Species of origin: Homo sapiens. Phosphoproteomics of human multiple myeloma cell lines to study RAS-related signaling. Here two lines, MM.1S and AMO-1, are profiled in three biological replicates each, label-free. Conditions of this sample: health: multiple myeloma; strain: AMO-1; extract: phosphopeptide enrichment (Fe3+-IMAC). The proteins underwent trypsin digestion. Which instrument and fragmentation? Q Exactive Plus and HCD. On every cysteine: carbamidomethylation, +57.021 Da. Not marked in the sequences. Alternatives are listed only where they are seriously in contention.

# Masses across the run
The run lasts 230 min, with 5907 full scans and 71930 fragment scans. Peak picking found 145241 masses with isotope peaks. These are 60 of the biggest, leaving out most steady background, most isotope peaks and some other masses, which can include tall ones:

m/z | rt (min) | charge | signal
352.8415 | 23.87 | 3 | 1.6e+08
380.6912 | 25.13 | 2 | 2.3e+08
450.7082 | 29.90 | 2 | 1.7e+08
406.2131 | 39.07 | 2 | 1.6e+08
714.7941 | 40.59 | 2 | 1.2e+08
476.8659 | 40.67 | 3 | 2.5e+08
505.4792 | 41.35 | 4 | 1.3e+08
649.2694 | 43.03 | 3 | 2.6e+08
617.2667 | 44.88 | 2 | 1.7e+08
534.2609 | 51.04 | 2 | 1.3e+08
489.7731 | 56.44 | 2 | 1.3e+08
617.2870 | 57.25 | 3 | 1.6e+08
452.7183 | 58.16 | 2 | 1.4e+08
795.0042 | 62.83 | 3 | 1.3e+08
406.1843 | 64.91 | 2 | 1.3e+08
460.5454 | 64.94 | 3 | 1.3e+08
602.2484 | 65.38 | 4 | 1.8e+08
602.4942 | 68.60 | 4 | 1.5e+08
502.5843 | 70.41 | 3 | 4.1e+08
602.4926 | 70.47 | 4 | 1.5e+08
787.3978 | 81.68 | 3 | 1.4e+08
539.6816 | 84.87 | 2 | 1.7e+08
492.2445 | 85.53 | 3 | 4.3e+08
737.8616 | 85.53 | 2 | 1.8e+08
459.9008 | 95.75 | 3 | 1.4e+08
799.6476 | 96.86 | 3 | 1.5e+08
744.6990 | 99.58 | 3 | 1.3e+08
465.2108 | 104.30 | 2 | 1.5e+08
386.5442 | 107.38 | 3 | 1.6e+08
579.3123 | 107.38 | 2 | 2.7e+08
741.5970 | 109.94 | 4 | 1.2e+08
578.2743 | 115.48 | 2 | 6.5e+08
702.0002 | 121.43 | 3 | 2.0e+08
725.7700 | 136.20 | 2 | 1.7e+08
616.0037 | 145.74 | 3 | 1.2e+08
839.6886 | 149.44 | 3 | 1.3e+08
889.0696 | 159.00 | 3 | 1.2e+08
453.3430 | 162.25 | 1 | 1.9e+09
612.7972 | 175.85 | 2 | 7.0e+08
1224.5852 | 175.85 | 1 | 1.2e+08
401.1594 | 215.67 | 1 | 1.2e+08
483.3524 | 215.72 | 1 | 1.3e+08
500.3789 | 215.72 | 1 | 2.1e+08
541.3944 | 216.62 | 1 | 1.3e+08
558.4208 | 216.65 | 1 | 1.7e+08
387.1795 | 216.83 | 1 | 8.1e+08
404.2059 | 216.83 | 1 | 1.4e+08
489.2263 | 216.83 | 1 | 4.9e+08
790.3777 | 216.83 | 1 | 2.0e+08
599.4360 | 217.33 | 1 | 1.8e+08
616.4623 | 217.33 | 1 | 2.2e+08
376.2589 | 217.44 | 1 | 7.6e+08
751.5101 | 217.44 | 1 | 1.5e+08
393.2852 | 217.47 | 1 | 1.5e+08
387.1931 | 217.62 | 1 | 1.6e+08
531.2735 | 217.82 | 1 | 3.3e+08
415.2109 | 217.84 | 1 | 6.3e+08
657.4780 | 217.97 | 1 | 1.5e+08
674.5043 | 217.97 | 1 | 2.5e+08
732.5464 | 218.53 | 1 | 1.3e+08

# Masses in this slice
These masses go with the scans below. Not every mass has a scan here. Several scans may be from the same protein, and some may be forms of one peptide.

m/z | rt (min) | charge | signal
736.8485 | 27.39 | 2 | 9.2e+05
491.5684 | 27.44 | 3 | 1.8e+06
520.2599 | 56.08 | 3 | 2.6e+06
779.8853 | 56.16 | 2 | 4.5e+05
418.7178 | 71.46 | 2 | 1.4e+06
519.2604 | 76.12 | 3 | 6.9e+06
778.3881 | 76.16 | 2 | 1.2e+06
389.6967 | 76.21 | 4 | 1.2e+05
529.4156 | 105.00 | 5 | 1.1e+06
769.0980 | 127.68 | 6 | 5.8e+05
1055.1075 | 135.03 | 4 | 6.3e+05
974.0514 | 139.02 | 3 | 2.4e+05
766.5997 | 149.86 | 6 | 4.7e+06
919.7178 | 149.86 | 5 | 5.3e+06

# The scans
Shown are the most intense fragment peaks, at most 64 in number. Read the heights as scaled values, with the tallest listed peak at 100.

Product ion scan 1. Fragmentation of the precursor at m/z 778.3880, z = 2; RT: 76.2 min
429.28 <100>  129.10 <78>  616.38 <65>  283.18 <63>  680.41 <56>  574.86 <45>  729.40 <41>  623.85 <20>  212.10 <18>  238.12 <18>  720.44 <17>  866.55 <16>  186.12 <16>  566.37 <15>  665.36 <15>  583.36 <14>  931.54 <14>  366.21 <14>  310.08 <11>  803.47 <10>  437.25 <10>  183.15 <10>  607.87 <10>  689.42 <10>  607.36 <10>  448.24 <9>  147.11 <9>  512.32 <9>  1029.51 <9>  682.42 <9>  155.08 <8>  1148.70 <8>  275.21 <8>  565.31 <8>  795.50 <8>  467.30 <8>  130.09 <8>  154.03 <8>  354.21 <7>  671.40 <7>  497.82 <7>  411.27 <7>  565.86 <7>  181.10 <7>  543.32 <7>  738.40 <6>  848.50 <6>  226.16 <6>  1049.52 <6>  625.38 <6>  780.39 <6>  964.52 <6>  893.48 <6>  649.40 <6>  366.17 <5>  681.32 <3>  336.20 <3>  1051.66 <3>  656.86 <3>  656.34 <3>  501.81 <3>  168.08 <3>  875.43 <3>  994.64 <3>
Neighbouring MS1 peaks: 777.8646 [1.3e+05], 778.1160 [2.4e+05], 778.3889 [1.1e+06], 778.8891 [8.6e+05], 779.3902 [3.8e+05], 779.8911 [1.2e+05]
Proposed peptide: GAT[+79.9663]PGKALVAT[+79.9663]PGKK
Confidence: 99%
From: Nucleolin (NCL, P19338)
Peak labels: 147.11 is y1; 275.21 is y2; 429.28 is y4; 681.32 is y6; 780.39 is y7; 893.48 is y8; 964.52 is y9; 623.85 is y12 2+; 310.08 is b3; 875.43 is b9; 129.10 is y1-H2O; 130.09 is y1-NH3; 411.27 is y4-H2O; 512.32 is y5-H3PO4; 583.36 is y6-H3PO4; 682.42 is y7-H3PO4; 795.50 is y8-H3PO4; 866.55 is y9-H3PO4; 994.64 is y10-H3PO4; 497.82 is y10-H3PO4 2+; 1051.66 is y11-H3PO4; 1148.70 is y12-H3PO4; 574.86 is y12-H3PO4 2+; 665.36 is y13-H3PO4 2+; 212.10 is b3-H3PO4; 366.17 is b5-H3PO4; 565.31 is b7-H3PO4; 848.50 is b10-H3PO4; 1029.51 is b11-H3PO4; 656.34 is b14-H3PO4 2+; 729.40 is prec-H3PO4 2+; 155.08 is internal-PG; 186.12 is internal-GK; 283.18 is internal-PGK; 354.21 is internal-PGKA; 467.30 is internal-PGKAL; 566.37 is internal-PGKALV

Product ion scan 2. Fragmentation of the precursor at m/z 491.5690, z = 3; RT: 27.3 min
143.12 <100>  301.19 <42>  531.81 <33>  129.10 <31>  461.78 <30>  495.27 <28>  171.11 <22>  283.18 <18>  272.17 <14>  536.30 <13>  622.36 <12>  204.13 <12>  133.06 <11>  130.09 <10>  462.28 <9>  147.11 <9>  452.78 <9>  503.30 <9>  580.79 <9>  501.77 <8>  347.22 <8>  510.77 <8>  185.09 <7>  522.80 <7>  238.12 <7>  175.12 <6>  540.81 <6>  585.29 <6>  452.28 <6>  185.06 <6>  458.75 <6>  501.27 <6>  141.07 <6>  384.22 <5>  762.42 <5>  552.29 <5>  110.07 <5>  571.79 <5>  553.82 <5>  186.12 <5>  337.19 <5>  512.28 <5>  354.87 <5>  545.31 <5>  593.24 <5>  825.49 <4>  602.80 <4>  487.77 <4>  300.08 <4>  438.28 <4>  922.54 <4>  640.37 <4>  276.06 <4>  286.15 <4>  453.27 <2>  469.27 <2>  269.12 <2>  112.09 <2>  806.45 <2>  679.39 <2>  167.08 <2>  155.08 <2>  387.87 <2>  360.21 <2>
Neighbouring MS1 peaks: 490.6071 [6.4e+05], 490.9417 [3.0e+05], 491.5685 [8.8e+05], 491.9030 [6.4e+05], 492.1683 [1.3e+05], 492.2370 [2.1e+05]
Proposed peptide: AVTT[+79.9663]PGKKGAT[+79.9663]PGK
Confidence: 95%
From: Nucleolin (NCL, P19338)
Peak labels: 147.11 is y1; 204.13 is y2; 301.19 is y3; 510.77 is y10 2+; 171.11 is b2; 129.10 is y1-H2O; 130.09 is y1-NH3; 186.12 is y2-H2O; 283.18 is y3-H2O; 384.22 is y4-H3PO4; 512.28 is y6-H3PO4; 640.37 is y7-H3PO4; 825.49 is y9-H3PO4; 922.54 is y10-H3PO4; 461.78 is y10-H3PO4 2+; 552.29 is y11-H3PO4 2+; 602.80 is y12-H3PO4 2+; 143.12 is a2; 155.08 is internal-PG

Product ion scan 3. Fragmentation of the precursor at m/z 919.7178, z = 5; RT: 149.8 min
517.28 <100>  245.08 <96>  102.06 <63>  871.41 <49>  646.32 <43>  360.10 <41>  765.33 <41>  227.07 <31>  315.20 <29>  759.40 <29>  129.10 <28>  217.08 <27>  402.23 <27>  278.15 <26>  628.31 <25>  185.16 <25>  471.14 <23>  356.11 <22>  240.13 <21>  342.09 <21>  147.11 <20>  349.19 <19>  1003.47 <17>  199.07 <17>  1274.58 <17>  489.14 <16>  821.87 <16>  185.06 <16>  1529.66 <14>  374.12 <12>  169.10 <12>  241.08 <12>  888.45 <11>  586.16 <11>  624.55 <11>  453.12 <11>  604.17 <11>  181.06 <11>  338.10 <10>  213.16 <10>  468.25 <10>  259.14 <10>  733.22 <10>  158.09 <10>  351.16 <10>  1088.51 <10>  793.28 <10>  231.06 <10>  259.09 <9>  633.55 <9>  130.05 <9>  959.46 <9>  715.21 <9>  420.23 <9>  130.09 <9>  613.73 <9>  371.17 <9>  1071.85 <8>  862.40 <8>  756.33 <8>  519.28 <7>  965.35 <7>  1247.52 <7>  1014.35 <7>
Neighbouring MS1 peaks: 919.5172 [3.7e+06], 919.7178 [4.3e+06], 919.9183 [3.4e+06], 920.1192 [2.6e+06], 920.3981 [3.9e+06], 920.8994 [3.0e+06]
Proposed peptide: NAKKEDS[+79.9663]DEEEDDDS[+79.9663]EEDEEDDEDEDEDEDEIEPAAMK at M+2
Confidence: 90%
From: Nucleolin (NCL, P19338)
Peak labels: 147.11 is y1; 278.15 is y2; 349.19 is y3; 420.23 is y4; 517.28 is y5; 259.14 is y5 2+; 646.32 is y6; 759.40 is y7; 888.45 is y8; 1003.47 is y9; 613.73 is b10 2+; 793.28 is b13 2+; 129.10 is y1-H2O; 130.09 is y1-NH3; 628.31 is y6-H2O; 871.41 is y8-NH3; 1014.35 is b17-H3PO4 2+; 1071.85 is b18-H3PO4 2+; 158.09 is a2; 240.13 is internal-PAA; 342.09 is internal-EDD-H2O; 356.11 is internal-DEE-H2O; 360.10 is internal-EDD; 371.17 is internal-PAAM; 374.12 is internal-DEE; 489.14 is internal-EEDD; 102.06 is imm. E

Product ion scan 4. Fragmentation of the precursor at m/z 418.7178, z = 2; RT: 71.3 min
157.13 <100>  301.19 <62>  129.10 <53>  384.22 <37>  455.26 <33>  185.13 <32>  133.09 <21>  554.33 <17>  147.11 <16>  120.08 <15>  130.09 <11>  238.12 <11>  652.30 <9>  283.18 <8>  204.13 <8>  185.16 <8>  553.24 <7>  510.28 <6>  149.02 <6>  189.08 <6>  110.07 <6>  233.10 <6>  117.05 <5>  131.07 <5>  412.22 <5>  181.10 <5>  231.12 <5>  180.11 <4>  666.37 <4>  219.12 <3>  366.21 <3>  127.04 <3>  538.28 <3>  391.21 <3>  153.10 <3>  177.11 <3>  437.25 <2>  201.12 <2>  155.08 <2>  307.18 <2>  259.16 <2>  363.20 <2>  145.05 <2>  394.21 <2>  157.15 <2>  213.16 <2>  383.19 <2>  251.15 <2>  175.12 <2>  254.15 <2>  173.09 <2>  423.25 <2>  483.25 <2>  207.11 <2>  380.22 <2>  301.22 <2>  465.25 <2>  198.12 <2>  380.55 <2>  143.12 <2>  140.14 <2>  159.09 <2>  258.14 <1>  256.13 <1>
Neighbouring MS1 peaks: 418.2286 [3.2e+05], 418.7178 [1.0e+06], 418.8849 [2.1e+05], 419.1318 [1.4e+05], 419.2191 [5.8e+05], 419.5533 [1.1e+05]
Proposed peptide: ALVAT[+79.9663]PGK
Confidence: 99%
From: Nucleolin (NCL, P19338)
Peak labels: 147.11 is y1; 204.13 is y2; 301.19 is y3; 553.24 is y5; 652.30 is y6; 185.13 is b2; 129.10 is y1-H2O; 130.09 is y1-NH3; 283.18 is y3-H2O; 384.22 is y4-H3PO4; 455.26 is y5-H3PO4; 554.33 is y6-H3PO4; 157.13 is a2; 155.08 is internal-PG; 185.16 is internal-LV-CO; 213.16 is internal-LV

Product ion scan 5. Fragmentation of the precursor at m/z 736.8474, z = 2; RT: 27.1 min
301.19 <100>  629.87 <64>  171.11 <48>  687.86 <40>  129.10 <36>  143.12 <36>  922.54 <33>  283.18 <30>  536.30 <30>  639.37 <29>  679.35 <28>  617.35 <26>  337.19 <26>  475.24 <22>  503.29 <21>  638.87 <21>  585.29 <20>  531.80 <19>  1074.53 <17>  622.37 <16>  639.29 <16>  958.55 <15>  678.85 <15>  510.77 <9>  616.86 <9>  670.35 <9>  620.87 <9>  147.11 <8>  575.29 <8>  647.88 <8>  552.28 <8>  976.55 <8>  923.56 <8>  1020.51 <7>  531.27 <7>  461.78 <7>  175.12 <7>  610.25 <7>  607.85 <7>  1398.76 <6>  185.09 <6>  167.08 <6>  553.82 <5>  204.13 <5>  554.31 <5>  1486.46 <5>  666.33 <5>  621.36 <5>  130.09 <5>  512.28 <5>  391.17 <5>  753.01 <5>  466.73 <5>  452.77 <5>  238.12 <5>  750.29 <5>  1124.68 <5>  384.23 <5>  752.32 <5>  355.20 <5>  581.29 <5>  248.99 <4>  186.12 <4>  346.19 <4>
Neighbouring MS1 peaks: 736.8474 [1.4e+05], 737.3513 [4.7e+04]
The same neutral mass as scan 2, at another charge and at about the same time. The peaks in common include that scan's b2, y1, y2, y3 and y10 2+.
Proposed peptide: AVTT[+79.9663]PGKKGAT[+79.9663]PGK
Confidence: 95%
From: Nucleolin (NCL, P19338)
Peak labels: 147.11 is y1; 204.13 is y2; 301.19 is y3; 610.25 is y6; 510.77 is y10 2+; 171.11 is b2; 129.10 is y1-H2O; 130.09 is y1-NH3; 186.12 is y2-H2O; 283.18 is y3-H2O; 384.23 is y4-H3PO4; 512.28 is y6-H3PO4; 922.54 is y10-H3PO4; 461.78 is y10-H3PO4 2+; 552.28 is y11-H3PO4 2+; 355.20 is b4-H3PO4; 1074.53 is b11-H3PO4; 143.12 is a2; 687.86 is prec-H3PO4 2+

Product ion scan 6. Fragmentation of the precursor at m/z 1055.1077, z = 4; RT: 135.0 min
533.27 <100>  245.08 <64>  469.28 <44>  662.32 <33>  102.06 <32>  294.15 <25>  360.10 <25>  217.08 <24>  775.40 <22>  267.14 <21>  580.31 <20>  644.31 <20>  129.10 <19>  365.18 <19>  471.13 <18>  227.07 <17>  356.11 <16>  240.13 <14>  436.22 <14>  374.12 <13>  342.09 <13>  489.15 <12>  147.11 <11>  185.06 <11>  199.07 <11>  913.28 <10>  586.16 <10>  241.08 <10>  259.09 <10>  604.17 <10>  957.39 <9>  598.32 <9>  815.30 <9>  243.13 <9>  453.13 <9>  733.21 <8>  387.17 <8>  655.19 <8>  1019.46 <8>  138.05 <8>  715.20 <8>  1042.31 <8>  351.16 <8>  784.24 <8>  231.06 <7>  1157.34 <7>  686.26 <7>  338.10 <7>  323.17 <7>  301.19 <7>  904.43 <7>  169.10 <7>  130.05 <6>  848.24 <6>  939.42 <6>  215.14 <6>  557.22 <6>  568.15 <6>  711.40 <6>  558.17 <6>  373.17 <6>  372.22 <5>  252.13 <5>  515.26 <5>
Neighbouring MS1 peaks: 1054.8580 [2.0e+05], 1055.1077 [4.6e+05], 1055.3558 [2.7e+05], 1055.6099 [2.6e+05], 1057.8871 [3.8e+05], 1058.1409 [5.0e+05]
Proposed peptide: KEDS[+79.9663]DEEEDDDSEEDEEDDEDEDEDEDEIEPAAM[+15.9949]K at M+2
Confidence: 90%
From: Nucleolin (NCL, P19338)
Peak labels: 147.11 is y1; 294.15 is y2; 365.18 is y3; 436.22 is y4; 533.27 is y5; 267.14 is y5 2+; 662.32 is y6; 775.40 is y7; 904.43 is y8; 1019.46 is y9; 373.17 is b3; 655.19 is b5; 784.24 is b6; 913.28 is b7; 1042.31 is b8; 1157.34 is b9; 129.10 is y1-H2O; 301.19 is y3-CH4SO; 372.22 is y4-CH4SO; 469.28 is y5-CH4SO; 598.32 is y6-CH4SO; 644.31 is y6-H2O; 711.40 is y7-CH4SO; 240.13 is b2-H2O; 557.22 is b5-H3PO4; 686.26 is b6-H3PO4; 815.30 is b7-H3PO4; 342.09 is internal-EDD-H2O; 356.11 is internal-DEE-H2O; 360.10 is internal-EDD; 374.12 is internal-DEE; 387.17 is internal-PAAM[+15.9949]; 489.15 is internal-EEDD; 102.06 is imm. E

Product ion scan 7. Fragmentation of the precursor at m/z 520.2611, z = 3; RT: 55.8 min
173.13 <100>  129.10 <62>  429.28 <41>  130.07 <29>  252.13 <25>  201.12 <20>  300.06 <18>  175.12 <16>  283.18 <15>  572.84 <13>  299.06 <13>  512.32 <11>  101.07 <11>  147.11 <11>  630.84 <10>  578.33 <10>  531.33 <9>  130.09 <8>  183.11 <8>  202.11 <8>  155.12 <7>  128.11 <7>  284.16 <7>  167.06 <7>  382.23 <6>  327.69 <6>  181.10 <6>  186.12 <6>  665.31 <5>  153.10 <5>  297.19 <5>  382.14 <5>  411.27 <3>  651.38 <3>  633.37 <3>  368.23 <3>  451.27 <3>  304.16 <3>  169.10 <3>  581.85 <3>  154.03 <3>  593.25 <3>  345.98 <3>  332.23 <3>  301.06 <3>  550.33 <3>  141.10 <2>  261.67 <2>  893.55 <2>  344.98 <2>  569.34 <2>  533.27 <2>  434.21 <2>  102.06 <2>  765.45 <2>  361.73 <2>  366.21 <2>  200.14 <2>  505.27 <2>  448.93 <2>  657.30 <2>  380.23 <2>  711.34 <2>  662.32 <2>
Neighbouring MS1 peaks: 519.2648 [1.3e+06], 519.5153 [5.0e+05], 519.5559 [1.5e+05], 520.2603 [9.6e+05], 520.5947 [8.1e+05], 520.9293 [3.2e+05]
Proposed peptide: TVT[+79.9663]PAKAVTT[+79.9663]PGKK
Confidence: 95%
From: Nucleolin (NCL, P19338)
Peak labels: 147.11 is y1; 332.23 is y3; 429.28 is y4; 711.34 is y6; 505.27 is y9 2+; 201.12 is b2; 382.14 is b3; 129.10 is y1-H2O; 130.09 is y1-NH3; 411.27 is y4-H2O; 512.32 is y5-H3PO4; 630.84 is y12-H3PO4 2+; 183.11 is b2-H2O; 284.16 is b3-H3PO4; 651.38 is b7-H3PO4; 173.13 is a2; 283.18 is internal-PGK; 297.19 is internal-PAK; 368.23 is internal-PAKA

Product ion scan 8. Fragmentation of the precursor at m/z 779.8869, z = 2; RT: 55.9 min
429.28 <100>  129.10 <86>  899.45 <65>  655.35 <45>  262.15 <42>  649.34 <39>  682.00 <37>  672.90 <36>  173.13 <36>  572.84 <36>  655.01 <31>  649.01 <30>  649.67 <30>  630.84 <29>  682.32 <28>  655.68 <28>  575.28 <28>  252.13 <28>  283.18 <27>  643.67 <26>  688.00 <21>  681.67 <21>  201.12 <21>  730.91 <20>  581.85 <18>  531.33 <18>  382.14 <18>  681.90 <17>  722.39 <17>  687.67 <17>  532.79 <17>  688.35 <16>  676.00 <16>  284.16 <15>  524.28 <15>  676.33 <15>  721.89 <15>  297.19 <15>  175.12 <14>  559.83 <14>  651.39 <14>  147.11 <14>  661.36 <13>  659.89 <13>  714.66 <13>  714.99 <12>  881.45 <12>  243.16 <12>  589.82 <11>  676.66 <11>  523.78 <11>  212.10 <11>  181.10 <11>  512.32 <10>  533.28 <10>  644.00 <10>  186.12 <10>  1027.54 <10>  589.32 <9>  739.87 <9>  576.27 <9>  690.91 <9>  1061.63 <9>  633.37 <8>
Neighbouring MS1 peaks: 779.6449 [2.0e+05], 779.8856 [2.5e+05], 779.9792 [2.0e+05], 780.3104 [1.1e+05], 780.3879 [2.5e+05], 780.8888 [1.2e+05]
Same neutral mass as scan 7, at another charge and at about the same time. The peaks in common include that scan's b2, b3, y1 and y4.
Proposed peptide: TVT[+79.9663]PAKAVTT[+79.9663]PGKK
Confidence: 90%
Other candidates: TVT[+79.9663]PAKAVT[+79.9663]TPGKK, probability 10%
The peaks do not settle the modification site.
From: Nucleolin (NCL, P19338)
Peak labels (best match): 147.11 is y1; 429.28 is y4; 881.45 is y8; 589.32 is y11 2+; 201.12 is b2; 382.14 is b3; 129.10 is y1-H2O; 512.32 is y5-H3PO4; 630.84 is y12-H3PO4 2+; 284.16 is b3-H3PO4; 651.39 is b7-H3PO4; 173.13 is a2; 283.18 is internal-PGK; 297.19 is internal-PAK; 589.82 is y11 2+ isotope

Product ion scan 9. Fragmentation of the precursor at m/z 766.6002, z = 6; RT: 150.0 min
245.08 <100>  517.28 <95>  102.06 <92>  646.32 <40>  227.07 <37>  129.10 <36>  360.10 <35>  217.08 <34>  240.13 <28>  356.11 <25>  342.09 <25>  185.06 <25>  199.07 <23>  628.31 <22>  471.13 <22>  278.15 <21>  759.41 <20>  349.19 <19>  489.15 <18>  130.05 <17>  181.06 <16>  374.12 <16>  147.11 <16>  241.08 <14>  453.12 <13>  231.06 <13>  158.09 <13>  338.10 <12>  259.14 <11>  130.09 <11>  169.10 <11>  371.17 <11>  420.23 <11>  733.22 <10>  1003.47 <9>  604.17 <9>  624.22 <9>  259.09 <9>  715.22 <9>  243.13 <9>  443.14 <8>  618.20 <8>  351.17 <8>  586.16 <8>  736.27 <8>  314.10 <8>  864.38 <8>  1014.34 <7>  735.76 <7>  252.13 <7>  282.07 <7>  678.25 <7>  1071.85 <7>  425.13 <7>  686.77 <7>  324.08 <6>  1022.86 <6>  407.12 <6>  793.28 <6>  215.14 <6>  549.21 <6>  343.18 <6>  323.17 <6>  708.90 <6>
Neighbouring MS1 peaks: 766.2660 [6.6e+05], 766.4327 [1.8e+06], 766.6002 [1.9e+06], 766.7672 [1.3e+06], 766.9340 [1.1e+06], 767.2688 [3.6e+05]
Proposed peptide: NAKKEDS[+79.9663]DEEEDDDS[+79.9663]EEDEEDDEDEDEDEDEIEPAAMK at M+2
Confidence: 90%
From: Nucleolin (NCL, P19338)
Peak labels: 147.11 is y1; 278.15 is y2; 349.19 is y3; 420.23 is y4; 517.28 is y5; 259.14 is y5 2+; 646.32 is y6; 759.41 is y7; 1003.47 is y9; 549.21 is b9 2+; 678.25 is b11 2+; 735.76 is b12 2+; 793.28 is b13 2+; 129.10 is y1-H2O; 130.09 is y1-NH3; 628.31 is y6-H2O; 686.77 is b12-H3PO4 2+; 1014.34 is b17-H3PO4 2+; 158.09 is a2; 240.13 is internal-PAA; 342.09 is internal-EDD-H2O; 356.11 is internal-DEE-H2O; 360.10 is internal-EDD; 371.17 is internal-PAAM; 374.12 is internal-DEE; 489.15 is internal-EEDD; 102.06 is imm. E; 736.27 is b12 2+ isotope

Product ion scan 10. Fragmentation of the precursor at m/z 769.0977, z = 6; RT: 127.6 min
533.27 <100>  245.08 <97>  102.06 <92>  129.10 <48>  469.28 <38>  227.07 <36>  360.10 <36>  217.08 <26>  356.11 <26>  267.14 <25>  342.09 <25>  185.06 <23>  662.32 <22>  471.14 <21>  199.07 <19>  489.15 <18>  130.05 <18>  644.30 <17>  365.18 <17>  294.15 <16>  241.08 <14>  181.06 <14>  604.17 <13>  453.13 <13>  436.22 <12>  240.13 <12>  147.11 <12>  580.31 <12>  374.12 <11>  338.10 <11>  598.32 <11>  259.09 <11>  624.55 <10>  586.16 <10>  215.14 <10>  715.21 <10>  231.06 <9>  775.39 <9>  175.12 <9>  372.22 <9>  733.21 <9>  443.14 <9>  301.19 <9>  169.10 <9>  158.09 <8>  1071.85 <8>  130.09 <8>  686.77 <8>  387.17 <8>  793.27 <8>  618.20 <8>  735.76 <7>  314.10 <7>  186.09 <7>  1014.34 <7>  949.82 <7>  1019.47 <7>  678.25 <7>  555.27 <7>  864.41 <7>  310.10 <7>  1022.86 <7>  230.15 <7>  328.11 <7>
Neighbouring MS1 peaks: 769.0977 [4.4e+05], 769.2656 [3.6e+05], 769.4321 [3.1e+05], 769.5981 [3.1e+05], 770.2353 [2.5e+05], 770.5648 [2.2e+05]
Proposed peptide: NAKKEDS[+79.9663]DEEEDDDS[+79.9663]EEDEEDDEDEDEDEDEIEPAAM[+15.9949]K at M+1
Confidence: 90%
From: Nucleolin (NCL, P19338)
Peak labels: 147.11 is y1; 294.15 is y2; 365.18 is y3; 436.22 is y4; 533.27 is y5; 267.14 is y5 2+; 662.32 is y6; 1019.47 is y9; 186.09 is b2; 678.25 is b11 2+; 735.76 is b12 2+; 793.27 is b13 2+; 129.10 is y1-H2O; 130.09 is y1-NH3; 230.15 is y2-CH4SO; 301.19 is y3-CH4SO; 372.22 is y4-CH4SO; 469.28 is y5-CH4SO; 598.32 is y6-CH4SO; 644.30 is y6-H2O; 686.77 is b12-H3PO4 2+; 949.82 is b16-H3PO4 2+; 1014.34 is b17-H3PO4 2+; 158.09 is a2; 240.13 is internal-PAA; 342.09 is internal-EDD-H2O; 356.11 is internal-DEE-H2O; 360.10 is internal-EDD; 374.12 is internal-DEE; 387.17 is internal-PAAM[+15.9949]; 489.15 is internal-EEDD; 102.06 is imm. E

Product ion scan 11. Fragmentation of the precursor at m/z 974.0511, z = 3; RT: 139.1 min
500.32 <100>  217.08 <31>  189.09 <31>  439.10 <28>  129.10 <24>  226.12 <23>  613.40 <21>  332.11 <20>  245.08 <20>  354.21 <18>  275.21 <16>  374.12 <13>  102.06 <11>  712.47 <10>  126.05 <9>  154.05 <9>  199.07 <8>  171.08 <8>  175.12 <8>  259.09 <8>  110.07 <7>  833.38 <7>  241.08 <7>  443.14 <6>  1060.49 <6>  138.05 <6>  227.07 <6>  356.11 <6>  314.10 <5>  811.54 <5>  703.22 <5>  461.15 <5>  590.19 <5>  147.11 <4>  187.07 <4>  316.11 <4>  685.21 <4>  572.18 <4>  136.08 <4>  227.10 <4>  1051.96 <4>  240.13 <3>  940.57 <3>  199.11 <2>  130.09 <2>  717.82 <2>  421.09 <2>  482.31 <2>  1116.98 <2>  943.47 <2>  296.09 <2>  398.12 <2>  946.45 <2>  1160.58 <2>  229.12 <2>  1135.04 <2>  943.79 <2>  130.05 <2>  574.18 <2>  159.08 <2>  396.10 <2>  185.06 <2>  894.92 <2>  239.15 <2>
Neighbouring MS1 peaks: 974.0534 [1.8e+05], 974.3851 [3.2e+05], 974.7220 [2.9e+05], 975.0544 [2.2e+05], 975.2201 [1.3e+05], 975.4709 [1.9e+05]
Proposed peptide: SEDEEMS[+79.9663]EDEEDDSSGEEVVIPQKK
Confidence: 50%
Other candidates: SEDEEMSEDEEDDS[+79.9663]SGEEVVIPQKK, probability 25%; SEDEEMSEDEEDDSS[+79.9663]GEEVVIPQKK, probability 20%
The peaks do not settle the modification site.
From: Nucleolin (NCL, P19338)
Peak labels (best match): 147.11 is y1; 275.21 is y2; 500.32 is y4; 613.40 is y5; 712.47 is y6; 811.54 is y7; 940.57 is y8; 894.92 is y16 2+; 217.08 is b2; 332.11 is b3; 461.15 is b4; 590.19 is b5; 129.10 is y1-H2O; 130.09 is y1-NH3; 482.31 is y4-H2O; 1116.98 is y20-H3PO4 2+; 199.07 is b2-H2O; 314.10 is b3-H2O; 443.14 is b4-H2O; 572.18 is b5-H2O; 703.22 is b6-H2O; 189.09 is a2; 159.08 is internal-GE-CO; 187.07 is internal-GE; 226.12 is internal-PQ; 227.07 is internal-ED-H2O; 229.12 is internal-EV; 241.08 is internal-EE-H2O; 245.08 is internal-ED; 259.09 is internal-EE; 316.11 is internal-GEE; 354.21 is internal-PQK; 356.11 is internal-EDE-H2O; 374.12 is internal-EDE; 102.06 is imm. E

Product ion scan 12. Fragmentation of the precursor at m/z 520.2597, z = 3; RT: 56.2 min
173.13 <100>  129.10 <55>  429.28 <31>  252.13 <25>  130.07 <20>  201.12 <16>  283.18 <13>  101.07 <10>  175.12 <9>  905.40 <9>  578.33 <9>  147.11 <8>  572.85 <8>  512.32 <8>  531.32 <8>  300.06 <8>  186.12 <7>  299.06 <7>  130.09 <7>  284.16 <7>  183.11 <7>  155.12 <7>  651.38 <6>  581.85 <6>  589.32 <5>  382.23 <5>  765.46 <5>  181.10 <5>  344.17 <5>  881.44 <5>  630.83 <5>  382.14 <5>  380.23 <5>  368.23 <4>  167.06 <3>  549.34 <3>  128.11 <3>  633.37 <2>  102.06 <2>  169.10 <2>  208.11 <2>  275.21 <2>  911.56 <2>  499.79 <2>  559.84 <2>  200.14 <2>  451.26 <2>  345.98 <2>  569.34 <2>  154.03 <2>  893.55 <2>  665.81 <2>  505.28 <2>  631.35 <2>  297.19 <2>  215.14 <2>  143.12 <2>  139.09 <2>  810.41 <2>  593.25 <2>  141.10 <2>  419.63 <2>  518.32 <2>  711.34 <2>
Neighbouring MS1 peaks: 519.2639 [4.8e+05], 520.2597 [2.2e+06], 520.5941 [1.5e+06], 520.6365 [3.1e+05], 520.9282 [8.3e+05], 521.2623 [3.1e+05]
The same neutral mass as scan 8, at another charge and at about the same time. Shared peaks include scan 8's b2, b3, y1, y4, y8 and y11 2+.
Proposed peptide: TVT[+79.9663]PAKAVTT[+79.9663]PGKK
Confidence: 95%
From: Nucleolin (NCL, P19338)
Peak labels: 147.11 is y1; 275.21 is y2; 429.28 is y4; 215.14 is y4 2+; 711.34 is y6; 810.41 is y7; 881.44 is y8; 505.28 is y9 2+; 589.32 is y11 2+; 201.12 is b2; 382.14 is b3; 129.10 is y1-H2O; 130.09 is y1-NH3; 512.32 is y5-H3PO4; 911.56 is y9-H3PO4; 630.83 is y12-H3PO4 2+; 183.11 is b2-H2O; 284.16 is b3-H3PO4; 651.38 is b7-H3PO4; 173.13 is a2; 141.10 is internal-PA-CO; 169.10 is internal-PA; 186.12 is internal-GK; 200.14 is internal-AK; 283.18 is internal-PGK; 297.19 is internal-PAK; 368.23 is internal-PAKA

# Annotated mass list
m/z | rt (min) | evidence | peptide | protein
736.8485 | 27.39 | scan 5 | AVTT[+79.9663]PGKKGAT[+79.9663]PGK | NCL
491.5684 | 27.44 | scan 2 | AVTT[+79.9663]PGKKGAT[+79.9663]PGK | NCL
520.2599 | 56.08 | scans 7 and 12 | TVT[+79.9663]PAKAVTT[+79.9663]PGKK | NCL
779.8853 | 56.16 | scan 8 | TVT[+79.9663]PAKAVTT[+79.9663]PGKK (site uncertain) | NCL
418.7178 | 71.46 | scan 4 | ALVAT[+79.9663]PGK | NCL
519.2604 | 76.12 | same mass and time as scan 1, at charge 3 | GAT[+79.9663]PGKALVAT[+79.9663]PGKK | NCL
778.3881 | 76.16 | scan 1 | GAT[+79.9663]PGKALVAT[+79.9663]PGKK | NCL
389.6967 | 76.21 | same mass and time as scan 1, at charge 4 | GAT[+79.9663]PGKALVAT[+79.9663]PGKK | NCL
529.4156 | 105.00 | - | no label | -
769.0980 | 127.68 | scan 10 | NAKKEDS[+79.9663]DEEEDDDS[+79.9663]EEDEEDDEDEDEDEDEIEPAAM[+15.9949]K at M+1 | NCL
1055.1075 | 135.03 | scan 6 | KEDS[+79.9663]DEEEDDDSEEDEEDDEDEDEDEDEIEPAAM[+15.9949]K at M+2 | NCL
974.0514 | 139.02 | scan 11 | SEDEEMS[+79.9663]EDEEDDSSGEEVVIPQKK (site uncertain) | NCL
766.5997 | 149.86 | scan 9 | NAKKEDS[+79.9663]DEEEDDDS[+79.9663]EEDEEDDEDEDEDEDEIEPAAMK at M+2 | NCL
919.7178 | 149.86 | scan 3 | NAKKEDS[+79.9663]DEEEDDDS[+79.9663]EEDEEDDEDEDEDEDEIEPAAMK at M+2 | NCL

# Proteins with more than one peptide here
- Scans 1, 2, 3, 4, 5, 6, 7, 8, 9, 10, 11 and 12: 7 peptides of Nucleolin (NCL, P19338). These scans cover residues 28-52, 97-125 and 139-176 of its 710 residues.